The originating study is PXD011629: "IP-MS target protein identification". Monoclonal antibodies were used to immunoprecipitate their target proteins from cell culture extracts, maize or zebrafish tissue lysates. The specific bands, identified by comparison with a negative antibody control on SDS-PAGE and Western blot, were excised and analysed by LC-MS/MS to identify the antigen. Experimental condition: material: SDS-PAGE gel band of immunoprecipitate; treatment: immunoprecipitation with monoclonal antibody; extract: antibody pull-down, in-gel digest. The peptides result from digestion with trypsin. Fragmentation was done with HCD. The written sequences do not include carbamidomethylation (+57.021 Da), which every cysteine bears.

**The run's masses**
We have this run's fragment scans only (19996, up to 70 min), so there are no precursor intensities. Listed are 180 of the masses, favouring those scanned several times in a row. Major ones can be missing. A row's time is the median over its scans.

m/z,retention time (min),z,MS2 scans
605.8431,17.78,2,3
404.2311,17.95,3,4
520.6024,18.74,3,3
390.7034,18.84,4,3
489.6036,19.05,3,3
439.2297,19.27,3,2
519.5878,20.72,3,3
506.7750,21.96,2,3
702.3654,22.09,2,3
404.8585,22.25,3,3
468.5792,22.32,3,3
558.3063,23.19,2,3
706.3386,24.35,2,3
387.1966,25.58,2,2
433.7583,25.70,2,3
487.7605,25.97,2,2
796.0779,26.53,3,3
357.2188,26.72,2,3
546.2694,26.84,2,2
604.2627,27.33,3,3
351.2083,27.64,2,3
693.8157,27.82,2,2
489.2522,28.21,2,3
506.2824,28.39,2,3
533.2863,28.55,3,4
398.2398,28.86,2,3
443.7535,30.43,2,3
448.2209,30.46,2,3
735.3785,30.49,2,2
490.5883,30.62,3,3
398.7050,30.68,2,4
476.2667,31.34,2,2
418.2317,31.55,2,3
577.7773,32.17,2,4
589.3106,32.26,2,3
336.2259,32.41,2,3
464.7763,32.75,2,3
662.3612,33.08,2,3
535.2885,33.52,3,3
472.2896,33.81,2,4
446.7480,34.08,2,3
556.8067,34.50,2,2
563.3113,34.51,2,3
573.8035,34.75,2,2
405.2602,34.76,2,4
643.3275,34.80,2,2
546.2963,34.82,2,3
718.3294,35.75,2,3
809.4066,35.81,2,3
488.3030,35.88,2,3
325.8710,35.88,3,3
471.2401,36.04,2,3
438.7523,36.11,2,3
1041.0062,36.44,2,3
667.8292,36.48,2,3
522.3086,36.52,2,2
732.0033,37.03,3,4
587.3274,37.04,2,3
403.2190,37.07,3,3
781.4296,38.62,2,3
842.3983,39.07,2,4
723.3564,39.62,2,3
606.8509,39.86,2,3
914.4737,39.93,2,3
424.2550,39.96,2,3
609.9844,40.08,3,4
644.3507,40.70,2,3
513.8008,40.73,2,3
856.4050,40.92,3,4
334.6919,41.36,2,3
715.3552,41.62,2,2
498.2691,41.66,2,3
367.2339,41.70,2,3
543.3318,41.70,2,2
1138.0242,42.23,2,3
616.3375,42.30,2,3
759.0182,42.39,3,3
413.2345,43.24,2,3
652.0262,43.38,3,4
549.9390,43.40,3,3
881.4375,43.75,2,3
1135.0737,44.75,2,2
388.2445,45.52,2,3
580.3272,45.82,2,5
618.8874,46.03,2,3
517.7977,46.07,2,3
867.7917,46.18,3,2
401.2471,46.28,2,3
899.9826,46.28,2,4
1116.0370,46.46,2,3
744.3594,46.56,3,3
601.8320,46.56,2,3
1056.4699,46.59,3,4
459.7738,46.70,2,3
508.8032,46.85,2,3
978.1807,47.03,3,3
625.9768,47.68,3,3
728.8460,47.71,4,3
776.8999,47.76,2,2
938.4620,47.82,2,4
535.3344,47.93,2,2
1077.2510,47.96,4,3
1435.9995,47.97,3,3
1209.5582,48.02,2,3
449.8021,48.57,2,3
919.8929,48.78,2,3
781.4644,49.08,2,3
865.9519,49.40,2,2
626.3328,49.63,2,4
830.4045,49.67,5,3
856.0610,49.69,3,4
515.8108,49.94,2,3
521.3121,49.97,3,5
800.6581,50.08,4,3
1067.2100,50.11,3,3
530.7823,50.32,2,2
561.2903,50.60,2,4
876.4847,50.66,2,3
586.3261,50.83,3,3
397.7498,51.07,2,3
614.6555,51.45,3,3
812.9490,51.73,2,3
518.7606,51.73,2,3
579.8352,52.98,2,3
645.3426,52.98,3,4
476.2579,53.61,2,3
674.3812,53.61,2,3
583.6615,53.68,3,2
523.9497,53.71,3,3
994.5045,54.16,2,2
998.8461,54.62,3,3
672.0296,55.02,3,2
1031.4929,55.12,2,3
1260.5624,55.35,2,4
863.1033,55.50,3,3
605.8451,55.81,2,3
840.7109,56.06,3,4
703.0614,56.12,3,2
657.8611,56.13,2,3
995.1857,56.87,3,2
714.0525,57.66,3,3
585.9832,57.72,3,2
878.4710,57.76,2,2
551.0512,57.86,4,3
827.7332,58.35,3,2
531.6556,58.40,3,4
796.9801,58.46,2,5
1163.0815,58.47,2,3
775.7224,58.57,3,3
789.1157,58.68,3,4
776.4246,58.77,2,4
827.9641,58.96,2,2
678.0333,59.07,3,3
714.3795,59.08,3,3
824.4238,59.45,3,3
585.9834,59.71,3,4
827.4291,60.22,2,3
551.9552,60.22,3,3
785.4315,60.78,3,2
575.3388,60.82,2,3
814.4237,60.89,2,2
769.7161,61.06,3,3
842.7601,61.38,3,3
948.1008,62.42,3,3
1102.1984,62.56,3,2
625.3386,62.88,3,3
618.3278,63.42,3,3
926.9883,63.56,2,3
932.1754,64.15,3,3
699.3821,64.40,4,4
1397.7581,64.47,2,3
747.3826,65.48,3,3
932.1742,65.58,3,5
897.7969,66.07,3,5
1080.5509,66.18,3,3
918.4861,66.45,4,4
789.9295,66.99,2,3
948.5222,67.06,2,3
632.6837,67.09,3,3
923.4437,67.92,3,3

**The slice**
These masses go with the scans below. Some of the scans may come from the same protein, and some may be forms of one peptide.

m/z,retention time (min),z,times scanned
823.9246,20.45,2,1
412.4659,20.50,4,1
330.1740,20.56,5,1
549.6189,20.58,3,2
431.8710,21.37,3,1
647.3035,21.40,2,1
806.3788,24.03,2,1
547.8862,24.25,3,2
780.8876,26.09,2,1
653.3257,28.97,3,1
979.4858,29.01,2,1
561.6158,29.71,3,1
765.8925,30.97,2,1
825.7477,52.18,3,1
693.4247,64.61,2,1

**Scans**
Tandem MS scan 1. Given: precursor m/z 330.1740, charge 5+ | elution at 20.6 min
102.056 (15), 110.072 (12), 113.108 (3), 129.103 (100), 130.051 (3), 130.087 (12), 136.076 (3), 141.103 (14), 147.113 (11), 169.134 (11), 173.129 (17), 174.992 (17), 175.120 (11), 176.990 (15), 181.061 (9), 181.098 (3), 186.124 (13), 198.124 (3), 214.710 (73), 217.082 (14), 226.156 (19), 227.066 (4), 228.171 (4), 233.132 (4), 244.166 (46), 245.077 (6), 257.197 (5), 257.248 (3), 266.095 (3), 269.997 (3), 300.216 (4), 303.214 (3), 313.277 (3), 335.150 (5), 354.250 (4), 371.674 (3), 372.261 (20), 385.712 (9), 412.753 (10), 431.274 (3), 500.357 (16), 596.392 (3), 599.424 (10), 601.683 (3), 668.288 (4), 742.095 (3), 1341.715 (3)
Assignments: 102.06 immonium E, 129.10 y(1)-H2O+, 130.09 y(1)-NH3+, 147.11 y(1)+, 226.16 y(2)-H2O+, 233.13 a(2)+, 244.17 y(2)+, 300.22 y(5)++, 354.25 y(3)-H2O+, 372.26 y(3)+, 412.75 y(7)-H2O++, 500.36 y(4)+, 599.42 y(5)+
ID: M(ox)LGKDEDENVKKPK (probable, 90%)

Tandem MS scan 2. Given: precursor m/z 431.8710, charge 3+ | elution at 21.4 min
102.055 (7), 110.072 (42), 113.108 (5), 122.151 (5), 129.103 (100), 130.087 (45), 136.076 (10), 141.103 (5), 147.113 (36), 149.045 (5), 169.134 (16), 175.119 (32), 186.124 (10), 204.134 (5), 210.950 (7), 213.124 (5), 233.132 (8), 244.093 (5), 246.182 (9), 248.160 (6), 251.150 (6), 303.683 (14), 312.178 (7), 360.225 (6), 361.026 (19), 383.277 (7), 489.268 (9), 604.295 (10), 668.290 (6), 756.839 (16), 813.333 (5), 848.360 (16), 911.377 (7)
Assignments: 102.06 immonium E, 129.10 y(1)-H2O+, 130.09 y(1)-NH3+, 147.11 y(1)+, 233.13 a(2)+, 246.18 y(2)+, 360.23 y(3)+, 489.27 y(4)+, 604.30 y(5)+, 848.36 y(7)+
ID: M(ox)LGKDEDENVK (confident, 99%)

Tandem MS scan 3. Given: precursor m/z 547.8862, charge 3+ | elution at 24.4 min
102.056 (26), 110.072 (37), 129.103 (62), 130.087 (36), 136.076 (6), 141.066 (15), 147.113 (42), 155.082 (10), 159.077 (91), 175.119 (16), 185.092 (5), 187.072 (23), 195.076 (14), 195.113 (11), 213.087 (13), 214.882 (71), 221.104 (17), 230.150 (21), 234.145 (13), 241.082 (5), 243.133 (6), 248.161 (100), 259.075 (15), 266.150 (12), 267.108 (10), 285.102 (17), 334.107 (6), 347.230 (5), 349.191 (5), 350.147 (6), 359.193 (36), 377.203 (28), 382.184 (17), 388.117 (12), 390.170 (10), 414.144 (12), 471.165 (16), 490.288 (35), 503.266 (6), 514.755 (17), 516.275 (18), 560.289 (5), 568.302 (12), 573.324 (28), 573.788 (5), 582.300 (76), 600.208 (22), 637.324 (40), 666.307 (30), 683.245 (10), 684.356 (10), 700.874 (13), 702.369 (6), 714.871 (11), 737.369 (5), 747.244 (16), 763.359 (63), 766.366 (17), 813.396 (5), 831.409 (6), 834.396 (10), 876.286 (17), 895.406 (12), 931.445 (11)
Assignments: 102.06 immonium E, 110.07 immonium H, 129.10 y(1)-H2O+, 130.09 y(1)-NH3+, 147.11 y(1)+, 159.08 a(2)+, 187.07 b(2)+, 230.15 y(2)-H2O+, 243.13 internal IE, 248.16 y(2)+, 267.11 internal HE, 359.19 y(3)-H2O+, 377.20 y(3)+, 390.17 internal EM(ox)I, 490.29 y(4)+, 573.32 y(5)-CH4SO+, 637.32 y(5)+, 702.37 y(6)-CH4SO+, 747.24 b(6)+, 766.37 y(6)+, 831.41 y(7)-CH4SO+, 876.29 b(7)+, 895.41 y(7)+
ID: DAMHEM(diox)EEM(ox)IETK (possible, 60%); DAM(diox)HEMEEM(ox)IETK (unlikely, 25%)

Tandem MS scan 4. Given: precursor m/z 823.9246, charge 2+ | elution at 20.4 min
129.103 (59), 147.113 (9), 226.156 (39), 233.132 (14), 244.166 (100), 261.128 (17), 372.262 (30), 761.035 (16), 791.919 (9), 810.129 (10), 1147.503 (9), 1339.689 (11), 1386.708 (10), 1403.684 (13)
The same neutral mass as scan 1, in a different charge state and at about the same time. Shared peaks include scan 1's y(1)+, y(2)+ and y(3)+.
Assignments: 129.10 y(1)-H2O+, 147.11 y(1)+, 226.16 y(2)-H2O+, 233.13 a(2)+, 244.17 y(2)+, 261.13 b(2)+, 372.26 y(3)+, 1147.50 b(10)+, 1339.69 b(12)-CH4SO+, 1386.71 y(12)+, 1403.68 b(12)+
ID: M(ox)LGKDEDENVKKPK (probable, 90%)

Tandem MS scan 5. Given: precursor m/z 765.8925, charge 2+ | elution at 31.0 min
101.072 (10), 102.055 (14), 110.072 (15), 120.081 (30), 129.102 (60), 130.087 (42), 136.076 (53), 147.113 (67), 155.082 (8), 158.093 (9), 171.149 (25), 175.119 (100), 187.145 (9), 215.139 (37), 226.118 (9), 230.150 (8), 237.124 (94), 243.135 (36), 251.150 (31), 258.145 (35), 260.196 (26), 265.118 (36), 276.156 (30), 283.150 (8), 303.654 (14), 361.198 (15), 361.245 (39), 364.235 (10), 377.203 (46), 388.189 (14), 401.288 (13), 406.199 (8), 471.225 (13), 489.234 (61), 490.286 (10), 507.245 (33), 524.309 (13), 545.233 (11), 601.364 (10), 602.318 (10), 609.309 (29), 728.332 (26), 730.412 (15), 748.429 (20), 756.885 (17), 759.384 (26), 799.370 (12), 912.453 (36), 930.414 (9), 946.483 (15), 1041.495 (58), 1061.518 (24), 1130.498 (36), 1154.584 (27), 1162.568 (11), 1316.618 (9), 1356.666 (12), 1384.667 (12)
Assignments: 101.07 a(1)+, 102.06 immonium E, 129.10 y(1)-H2O+, 130.09 y(1)-NH3+, 147.11 y(1)+, 258.15 y(2)-H2O+, 276.16 y(2)+, 377.20 y(3)+, 490.29 y(4)+, 602.32 y(10)++, 728.33 b(6)+, 756.89 parent-H2O++, 799.37 b(7)+, 912.45 b(8)+, 1041.50 b(9)+, 1154.58 b(10)+, 1384.67 b(12)+
ID: QAQREDALELTEK (confident, 98%)

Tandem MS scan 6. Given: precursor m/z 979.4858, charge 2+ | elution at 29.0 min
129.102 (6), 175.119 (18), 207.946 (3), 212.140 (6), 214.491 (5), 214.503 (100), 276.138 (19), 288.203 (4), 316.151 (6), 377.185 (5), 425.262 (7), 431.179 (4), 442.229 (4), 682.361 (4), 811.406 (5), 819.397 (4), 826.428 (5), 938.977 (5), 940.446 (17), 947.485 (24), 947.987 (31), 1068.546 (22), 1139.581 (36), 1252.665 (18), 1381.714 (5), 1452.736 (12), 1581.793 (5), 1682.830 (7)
Assignments: 175.12 y(1)+, 212.14 b(2)-CH4SO+, 276.14 b(2)+, 288.20 y(2)+, 377.19 b(3)+, 425.26 y(3)+, 431.18 internal TEAE, 442.23 b(4)-CH4SO+, 682.36 y(5)+, 811.41 y(6)+, 819.40 b(7)+, 826.43 b(8)-CH4SO+, 940.45 y(7)+, 947.49 parent-CH4SO++, 947.99 parent-CH4SO++ 13C, 1068.55 y(8)+, 1139.58 y(9)+, 1252.67 y(10)+, 1381.71 y(11)+, 1452.74 y(12)+, 1581.79 y(13)+, 1682.83 y(14)+
ID: M(ox)KTEAELAKEEQEHLR (confident, 99%)

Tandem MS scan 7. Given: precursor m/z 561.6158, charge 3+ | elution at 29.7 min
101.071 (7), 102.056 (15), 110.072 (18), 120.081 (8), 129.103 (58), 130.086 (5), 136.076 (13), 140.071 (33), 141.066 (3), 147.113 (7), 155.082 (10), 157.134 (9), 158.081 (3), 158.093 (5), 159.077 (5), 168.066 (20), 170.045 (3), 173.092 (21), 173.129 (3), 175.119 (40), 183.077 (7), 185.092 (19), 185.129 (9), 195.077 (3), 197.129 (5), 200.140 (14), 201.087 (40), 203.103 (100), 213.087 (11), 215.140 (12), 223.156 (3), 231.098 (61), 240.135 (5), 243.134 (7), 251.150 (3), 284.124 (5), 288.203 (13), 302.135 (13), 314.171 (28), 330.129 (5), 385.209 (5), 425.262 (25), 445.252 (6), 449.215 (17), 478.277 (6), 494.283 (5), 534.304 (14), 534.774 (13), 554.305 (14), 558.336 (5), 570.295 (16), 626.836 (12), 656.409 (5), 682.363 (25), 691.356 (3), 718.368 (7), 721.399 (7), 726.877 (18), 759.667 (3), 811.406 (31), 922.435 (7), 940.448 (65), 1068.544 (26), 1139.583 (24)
Compared with scan 6, the neutral mass is about 275.13 Da lighter. Shared peaks include that scan's y(1)+, y(2)+, y(3)+, y(5)+, y(6)+, y(7)+, y(8)+ and y(9)+.
Assignments: 101.07 immonium Q, 102.06 immonium E, 110.07 immonium H, 157.13 internal LA-CO, 158.09 y(1)-NH3+, 173.09 internal EA-CO, 175.12 y(1)+, 183.08 internal EA-H2O, 185.13 internal LA, 200.14 internal AK, 201.09 internal EA, 203.10 a(2)+, 213.09 b(2)-H2O+, 215.14 internal EL-CO, 223.16 internal HL-CO, 231.10 b(2)+, 243.13 internal EL, 251.15 internal HL, 284.12 b(3)-H2O+, 288.20 y(2)+, 302.14 b(3)+, 314.17 internal AEL, 330.13 internal EAE, 385.21 internal AELA, 425.26 y(3)+, 534.77 y(8)++, 554.31 y(4)+, 570.30 y(9)++, 626.84 y(10)++, 682.36 y(5)+, 691.36 y(11)++, 718.37 y(12)-NH3++, 726.88 y(12)++, 811.41 y(6)+, 922.44 y(7)-H2O+, 940.45 y(7)+, 1068.54 y(8)+, 1139.58 y(9)+
ID: TEAELAKEEQEHLR (confident, 99%)

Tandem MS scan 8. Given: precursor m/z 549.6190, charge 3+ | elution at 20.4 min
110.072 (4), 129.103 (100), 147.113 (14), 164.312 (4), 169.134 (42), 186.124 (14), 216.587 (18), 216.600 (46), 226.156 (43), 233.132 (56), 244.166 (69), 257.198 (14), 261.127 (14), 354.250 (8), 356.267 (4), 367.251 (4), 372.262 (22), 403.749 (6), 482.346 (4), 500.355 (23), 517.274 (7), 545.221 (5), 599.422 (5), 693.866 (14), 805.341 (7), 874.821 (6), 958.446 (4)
Same neutral mass as scan 4, in a different charge state and at about the same time. The peaks in common include that scan's b(2)+, y(1)+, y(2)+ and y(3)+.
Assignments: 129.10 y(1)-H2O+, 147.11 y(1)+, 186.12 internal GK, 226.16 y(2)-H2O+, 233.13 a(2)+, 244.17 y(2)+, 257.20 internal KK, 261.13 b(2)+, 354.25 y(3)-H2O+, 356.27 internal VKK, 372.26 y(3)+, 482.35 y(4)-H2O+, 500.36 y(4)+, 599.42 y(5)+, 693.87 y(12)++, 805.34 b(7)+
ID: M(ox)LGKDEDENVKKPK (confident, 99%)

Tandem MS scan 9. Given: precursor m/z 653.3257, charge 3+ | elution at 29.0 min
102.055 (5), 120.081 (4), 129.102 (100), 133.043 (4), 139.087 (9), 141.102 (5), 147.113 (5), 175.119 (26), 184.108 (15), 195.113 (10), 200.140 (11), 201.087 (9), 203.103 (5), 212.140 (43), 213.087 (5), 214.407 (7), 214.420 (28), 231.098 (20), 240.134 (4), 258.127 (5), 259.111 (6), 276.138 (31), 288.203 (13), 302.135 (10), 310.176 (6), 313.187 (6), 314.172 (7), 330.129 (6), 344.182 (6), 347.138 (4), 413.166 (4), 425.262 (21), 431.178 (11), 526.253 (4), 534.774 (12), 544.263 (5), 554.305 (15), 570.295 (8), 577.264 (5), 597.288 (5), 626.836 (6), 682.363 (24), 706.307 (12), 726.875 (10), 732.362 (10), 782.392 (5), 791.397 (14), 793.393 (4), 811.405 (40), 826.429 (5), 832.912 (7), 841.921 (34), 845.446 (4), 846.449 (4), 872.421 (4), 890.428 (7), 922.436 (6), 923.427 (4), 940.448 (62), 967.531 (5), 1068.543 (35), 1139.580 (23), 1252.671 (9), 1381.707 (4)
The same neutral mass as scan 6, in a different charge state and at about the same time. Recurring here: that scan's y(3)+, y(5)+, y(6)+, y(7)+, y(8)+, y(9)+, y(10)+ and y(11)+.
Assignments: 102.06 immonium E, 175.12 y(1)+, 200.14 internal AK, 201.09 internal EA, 203.10 internal TE-CO, 212.14 b(2)-CH4SO+, 213.09 internal TE-H2O, 231.10 internal TE, 258.13 b(2)-H2O+, 259.11 b(2)-NH3+, 276.14 b(2)+, 288.20 y(2)+, 302.14 internal TEA, 313.19 b(3)-CH4SO+, 314.17 internal AEL, 330.13 internal EAE, 425.26 y(3)+, 431.18 internal TEAE, 534.77 y(8)++, 554.31 y(4)+, 570.30 y(9)++, 577.26 b(5)+, 626.84 y(10)++, 682.36 y(5)+, 706.31 b(6)+, 726.88 y(12)++, 782.39 y(13)-H2O++, 791.40 y(13)++, 793.39 y(6)-H2O+, 811.41 y(6)+, 826.43 b(8)-CH4SO+, 832.91 y(14)-H2O++, 841.92 y(14)++, 872.42 b(8)-H2O+, 890.43 b(8)+, 922.44 y(7)-H2O+, 923.43 y(7)-NH3+, 940.45 y(7)+, 1068.54 y(8)+, 1139.58 y(9)+, 1252.67 y(10)+, 1381.71 y(11)+
ID: M(ox)KTEAELAKEEQEHLR (confident, 99%)

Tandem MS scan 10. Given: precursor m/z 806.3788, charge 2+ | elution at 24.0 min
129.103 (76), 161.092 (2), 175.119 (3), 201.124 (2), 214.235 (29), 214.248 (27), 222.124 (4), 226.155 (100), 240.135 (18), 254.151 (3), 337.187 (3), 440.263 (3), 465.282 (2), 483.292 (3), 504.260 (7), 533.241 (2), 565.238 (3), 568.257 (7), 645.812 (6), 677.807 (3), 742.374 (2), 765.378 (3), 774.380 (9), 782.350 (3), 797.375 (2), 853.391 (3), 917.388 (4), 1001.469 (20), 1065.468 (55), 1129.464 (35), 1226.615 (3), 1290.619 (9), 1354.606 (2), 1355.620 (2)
Assignments: 175.12 y(1)+, 240.14 b(2)-H2O+, 337.19 b(3)-H2O+, 465.28 b(4)-H2O+, 483.29 b(4)+, 504.26 y(4)-CH4SO+, 565.24 y(9)++, 568.26 y(4)+, 645.81 y(11)-CH4SO++, 677.81 y(11)++, 774.38 parent-CH4SO++, 782.35 y(6)-CH4SO+, 797.38 parent-H2O++, 853.39 y(7)-CH4SO+, 917.39 y(7)+, 1065.47 y(9)-CH4SO+, 1129.46 y(9)+, 1290.62 y(11)-CH4SO+, 1354.61 y(11)+, 1355.62 y(11)+ 13C
ID: EKPKPDAYDM(ox)M(ox)VR (probable, 90%)

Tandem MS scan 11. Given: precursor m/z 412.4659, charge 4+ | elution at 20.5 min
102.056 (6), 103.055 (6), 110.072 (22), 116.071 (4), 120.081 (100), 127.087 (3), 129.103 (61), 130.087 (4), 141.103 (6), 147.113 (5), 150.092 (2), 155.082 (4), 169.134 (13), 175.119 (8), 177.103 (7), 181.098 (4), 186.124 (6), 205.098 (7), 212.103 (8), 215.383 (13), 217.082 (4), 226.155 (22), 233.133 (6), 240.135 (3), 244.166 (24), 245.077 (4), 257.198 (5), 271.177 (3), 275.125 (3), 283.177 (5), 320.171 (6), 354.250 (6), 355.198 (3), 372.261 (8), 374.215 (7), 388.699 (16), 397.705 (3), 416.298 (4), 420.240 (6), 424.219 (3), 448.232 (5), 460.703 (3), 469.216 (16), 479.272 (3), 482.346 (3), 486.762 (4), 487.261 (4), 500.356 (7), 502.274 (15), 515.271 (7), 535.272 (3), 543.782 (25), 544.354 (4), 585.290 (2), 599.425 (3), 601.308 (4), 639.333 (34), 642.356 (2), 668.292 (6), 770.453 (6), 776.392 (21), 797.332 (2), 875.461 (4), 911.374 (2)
The same neutral mass as scan 4, in a different charge state and at about the same time. The peaks in common include that scan's y(1)+, y(2)+ and y(3)+.
Assignments: 102.06 immonium E, 129.10 y(1)-H2O+, 130.09 y(1)-NH3+, 147.11 y(1)+, 226.16 y(2)-H2O+, 233.13 a(2)+, 244.17 y(2)+, 354.25 y(3)-H2O+, 372.26 y(3)+, 479.27 y(8)++, 482.35 y(4)-H2O+, 500.36 y(4)+, 599.43 y(5)+, 601.31 y(10)++
ID: M(ox)LGKDEDENVKKPK (confident, 99%)

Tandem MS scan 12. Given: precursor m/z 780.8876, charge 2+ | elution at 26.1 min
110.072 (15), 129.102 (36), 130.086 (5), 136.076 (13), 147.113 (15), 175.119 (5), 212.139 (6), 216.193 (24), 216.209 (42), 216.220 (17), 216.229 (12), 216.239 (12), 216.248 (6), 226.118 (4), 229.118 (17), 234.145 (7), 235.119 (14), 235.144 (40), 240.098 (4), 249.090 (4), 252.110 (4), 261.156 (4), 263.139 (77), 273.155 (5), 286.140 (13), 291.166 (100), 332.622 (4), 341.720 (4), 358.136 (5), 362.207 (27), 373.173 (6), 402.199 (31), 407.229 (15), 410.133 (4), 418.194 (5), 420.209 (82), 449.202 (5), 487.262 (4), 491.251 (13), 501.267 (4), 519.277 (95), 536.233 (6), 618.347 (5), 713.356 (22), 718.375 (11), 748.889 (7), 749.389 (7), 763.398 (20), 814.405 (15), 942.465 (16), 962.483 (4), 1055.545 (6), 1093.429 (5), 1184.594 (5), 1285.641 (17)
Assignments: 175.12 y(1)+, 212.14 b(2)-CH4SO+, 487.26 y(4)+, 519.28 y(9)-H2O++, 713.36 y(6)+, 748.89 parent-CH4SO++, 749.39 parent-CH4SO++ 13C, 814.41 y(7)+, 942.47 y(8)+, 1055.55 y(9)+, 1184.59 y(10)+, 1285.64 y(11)+
ID: KM(ox)TEIQTPENTPR (confident, 99%)

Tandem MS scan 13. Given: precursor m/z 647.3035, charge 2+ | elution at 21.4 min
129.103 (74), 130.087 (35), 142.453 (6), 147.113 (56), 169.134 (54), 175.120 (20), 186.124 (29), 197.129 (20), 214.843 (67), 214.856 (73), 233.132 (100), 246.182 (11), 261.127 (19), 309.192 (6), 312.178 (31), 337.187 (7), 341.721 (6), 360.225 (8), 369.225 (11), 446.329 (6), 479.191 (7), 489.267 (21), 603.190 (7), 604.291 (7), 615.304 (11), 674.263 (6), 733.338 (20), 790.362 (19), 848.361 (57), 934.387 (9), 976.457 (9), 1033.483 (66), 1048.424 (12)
Same neutral mass as scan 2, at another charge and at about the same time. Recurring here: scan 2's y(1)+, y(2)+, y(3)+, y(4)+, y(5)+ and y(7)+.
Assignments: 129.10 y(1)-H2O+, 130.09 y(1)-NH3+, 147.11 y(1)+, 186.12 internal GK, 197.13 b(2)-CH4SO+, 233.13 a(2)+, 246.18 y(2)+, 261.13 b(2)+, 360.23 y(3)+, 489.27 y(4)+, 604.29 y(5)+, 615.30 parent-CH4SO++, 733.34 y(6)+, 848.36 y(7)+, 934.39 b(8)+, 976.46 y(8)+, 1033.48 y(9)+, 1048.42 b(9)+
ID: M(ox)LGKDEDENVK (confident, 99%)

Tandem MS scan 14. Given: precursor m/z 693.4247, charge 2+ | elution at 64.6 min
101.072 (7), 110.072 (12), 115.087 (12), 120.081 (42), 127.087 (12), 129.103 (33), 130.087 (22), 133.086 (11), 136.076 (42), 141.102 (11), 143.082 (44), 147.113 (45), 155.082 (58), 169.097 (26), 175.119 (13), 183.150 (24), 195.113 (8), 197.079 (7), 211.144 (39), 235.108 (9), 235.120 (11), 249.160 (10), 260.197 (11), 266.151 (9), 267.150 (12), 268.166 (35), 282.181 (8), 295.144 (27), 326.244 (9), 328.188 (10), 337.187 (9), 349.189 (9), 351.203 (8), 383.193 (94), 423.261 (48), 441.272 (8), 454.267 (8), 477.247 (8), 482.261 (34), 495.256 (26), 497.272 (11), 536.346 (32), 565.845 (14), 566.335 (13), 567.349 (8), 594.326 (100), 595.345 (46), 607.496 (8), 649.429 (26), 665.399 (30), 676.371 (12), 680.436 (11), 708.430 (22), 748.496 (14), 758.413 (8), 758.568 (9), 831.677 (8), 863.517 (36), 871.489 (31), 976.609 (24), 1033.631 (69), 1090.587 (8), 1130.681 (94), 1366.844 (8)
Assignments: 115.09 a(2)+, 129.10 y(1)-H2O+, 130.09 y(1)-NH3+, 136.08 immonium Y, 143.08 b(2)+, 147.11 y(1)+, 260.20 y(2)+, 268.17 internal LPG, 282.18 internal ALP, 326.24 internal VLI, 328.19 internal LDV, 383.19 internal PGLD, 423.26 y(3)+, 441.27 internal LDVL, 482.26 internal PGLDV, 536.35 y(4)+, 565.85 y(10)++, 595.35 internal PGLDVL, 649.43 y(5)+, 748.50 y(6)+, 976.61 y(8)+, 1033.63 y(9)+, 1130.68 y(10)+
ID: AALPGLDVLIYLK (confident, 99%)

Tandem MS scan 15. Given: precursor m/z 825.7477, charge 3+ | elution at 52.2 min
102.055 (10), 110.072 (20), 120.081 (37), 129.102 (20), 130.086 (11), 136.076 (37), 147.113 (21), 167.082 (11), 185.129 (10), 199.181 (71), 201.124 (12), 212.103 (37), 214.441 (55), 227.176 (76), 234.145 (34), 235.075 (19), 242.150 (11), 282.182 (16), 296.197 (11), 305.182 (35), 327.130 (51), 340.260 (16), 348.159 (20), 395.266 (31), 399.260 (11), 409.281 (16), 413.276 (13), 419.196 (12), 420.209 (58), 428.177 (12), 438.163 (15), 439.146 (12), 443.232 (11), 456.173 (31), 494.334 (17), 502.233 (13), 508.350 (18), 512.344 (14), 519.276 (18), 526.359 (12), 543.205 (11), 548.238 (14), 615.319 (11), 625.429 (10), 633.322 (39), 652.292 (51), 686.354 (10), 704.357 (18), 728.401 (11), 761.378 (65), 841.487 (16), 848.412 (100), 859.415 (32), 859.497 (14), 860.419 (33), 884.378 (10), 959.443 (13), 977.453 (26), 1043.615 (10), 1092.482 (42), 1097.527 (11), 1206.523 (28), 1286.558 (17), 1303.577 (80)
Assignments: 102.06 immonium E, 129.10 y(1)-H2O+, 130.09 y(1)-NH3+, 147.11 y(1)+, 185.13 internal LA, 199.18 a(2)+, 201.12 internal LS, 212.10 internal PN, 227.18 b(2)+, 234.15 y(2)+, 235.08 internal SM(ox), 305.18 y(3)+, 327.13 internal PND, 340.26 b(3)+, 348.16 internal SM(ox)L, 399.26 internal LSVV, 409.28 b(4)-H2O+, 413.28 internal LLSV, 419.20 internal SM(ox)LA, 420.21 y(4)+, 456.17 internal EPND, 508.35 b(5)-H2O+, 519.28 y(5)+, 526.36 b(5)+, 543.21 internal PNDES, 625.43 b(6)+, 633.32 y(6)+, 652.29 y(13)++, 686.35 y(7)-H2O+, 704.36 y(7)+, 761.38 y(8)+, 841.49 b(8)-H2O+, 848.41 y(9)+, 859.50 b(8)+, 959.44 y(10)-H2O+, 977.45 y(10)+, 1043.62 b(10)+, 1092.48 y(11)+, 1206.52 y(12)+, 1286.56 y(13)-NH3+, 1303.58 y(13)+
ID: ILLSVVSM(ox)LAEPNDESGANVDASK (confident, 99%)

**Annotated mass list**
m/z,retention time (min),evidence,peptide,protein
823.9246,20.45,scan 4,M(ox)LGKDEDENVKKPK,NOP14
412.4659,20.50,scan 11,M(ox)LGKDEDENVKKPK,NOP14
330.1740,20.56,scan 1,M(ox)LGKDEDENVKKPK,NOP14
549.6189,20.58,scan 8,M(ox)LGKDEDENVKKPK,NOP14
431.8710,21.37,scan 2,M(ox)LGKDEDENVK,NOP14
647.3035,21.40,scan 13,M(ox)LGKDEDENVK,NOP14
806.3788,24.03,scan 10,EKPKPDAYDM(ox)M(ox)VR,NOP14
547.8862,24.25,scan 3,DAMHEM(diox)EEM(ox)IETK (site uncertain),NOP14
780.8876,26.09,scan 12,KM(ox)TEIQTPENTPR,SMC4
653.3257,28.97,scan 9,M(ox)KTEAELAKEEQEHLR,NOP14
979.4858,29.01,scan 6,M(ox)KTEAELAKEEQEHLR,NOP14
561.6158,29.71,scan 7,TEAELAKEEQEHLR,NOP14
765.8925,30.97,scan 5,QAQREDALELTEK,NOP14
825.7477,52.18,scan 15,ILLSVVSM(ox)LAEPNDESGANVDASK,UBE2G2
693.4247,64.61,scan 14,AALPGLDVLIYLK,NOP14

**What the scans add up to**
- Scans 1, 2, 3, 4, 5, 6, 7, 8, 9, 10, 11, 13 and 14: 8 peptides of Nucleolar protein 14 (NOP14, P78316, Homo sapiens). These scans cover residues 208-220, 246-258, 272-287, 297-310, 523-535 and 538-550 of its 857 residues.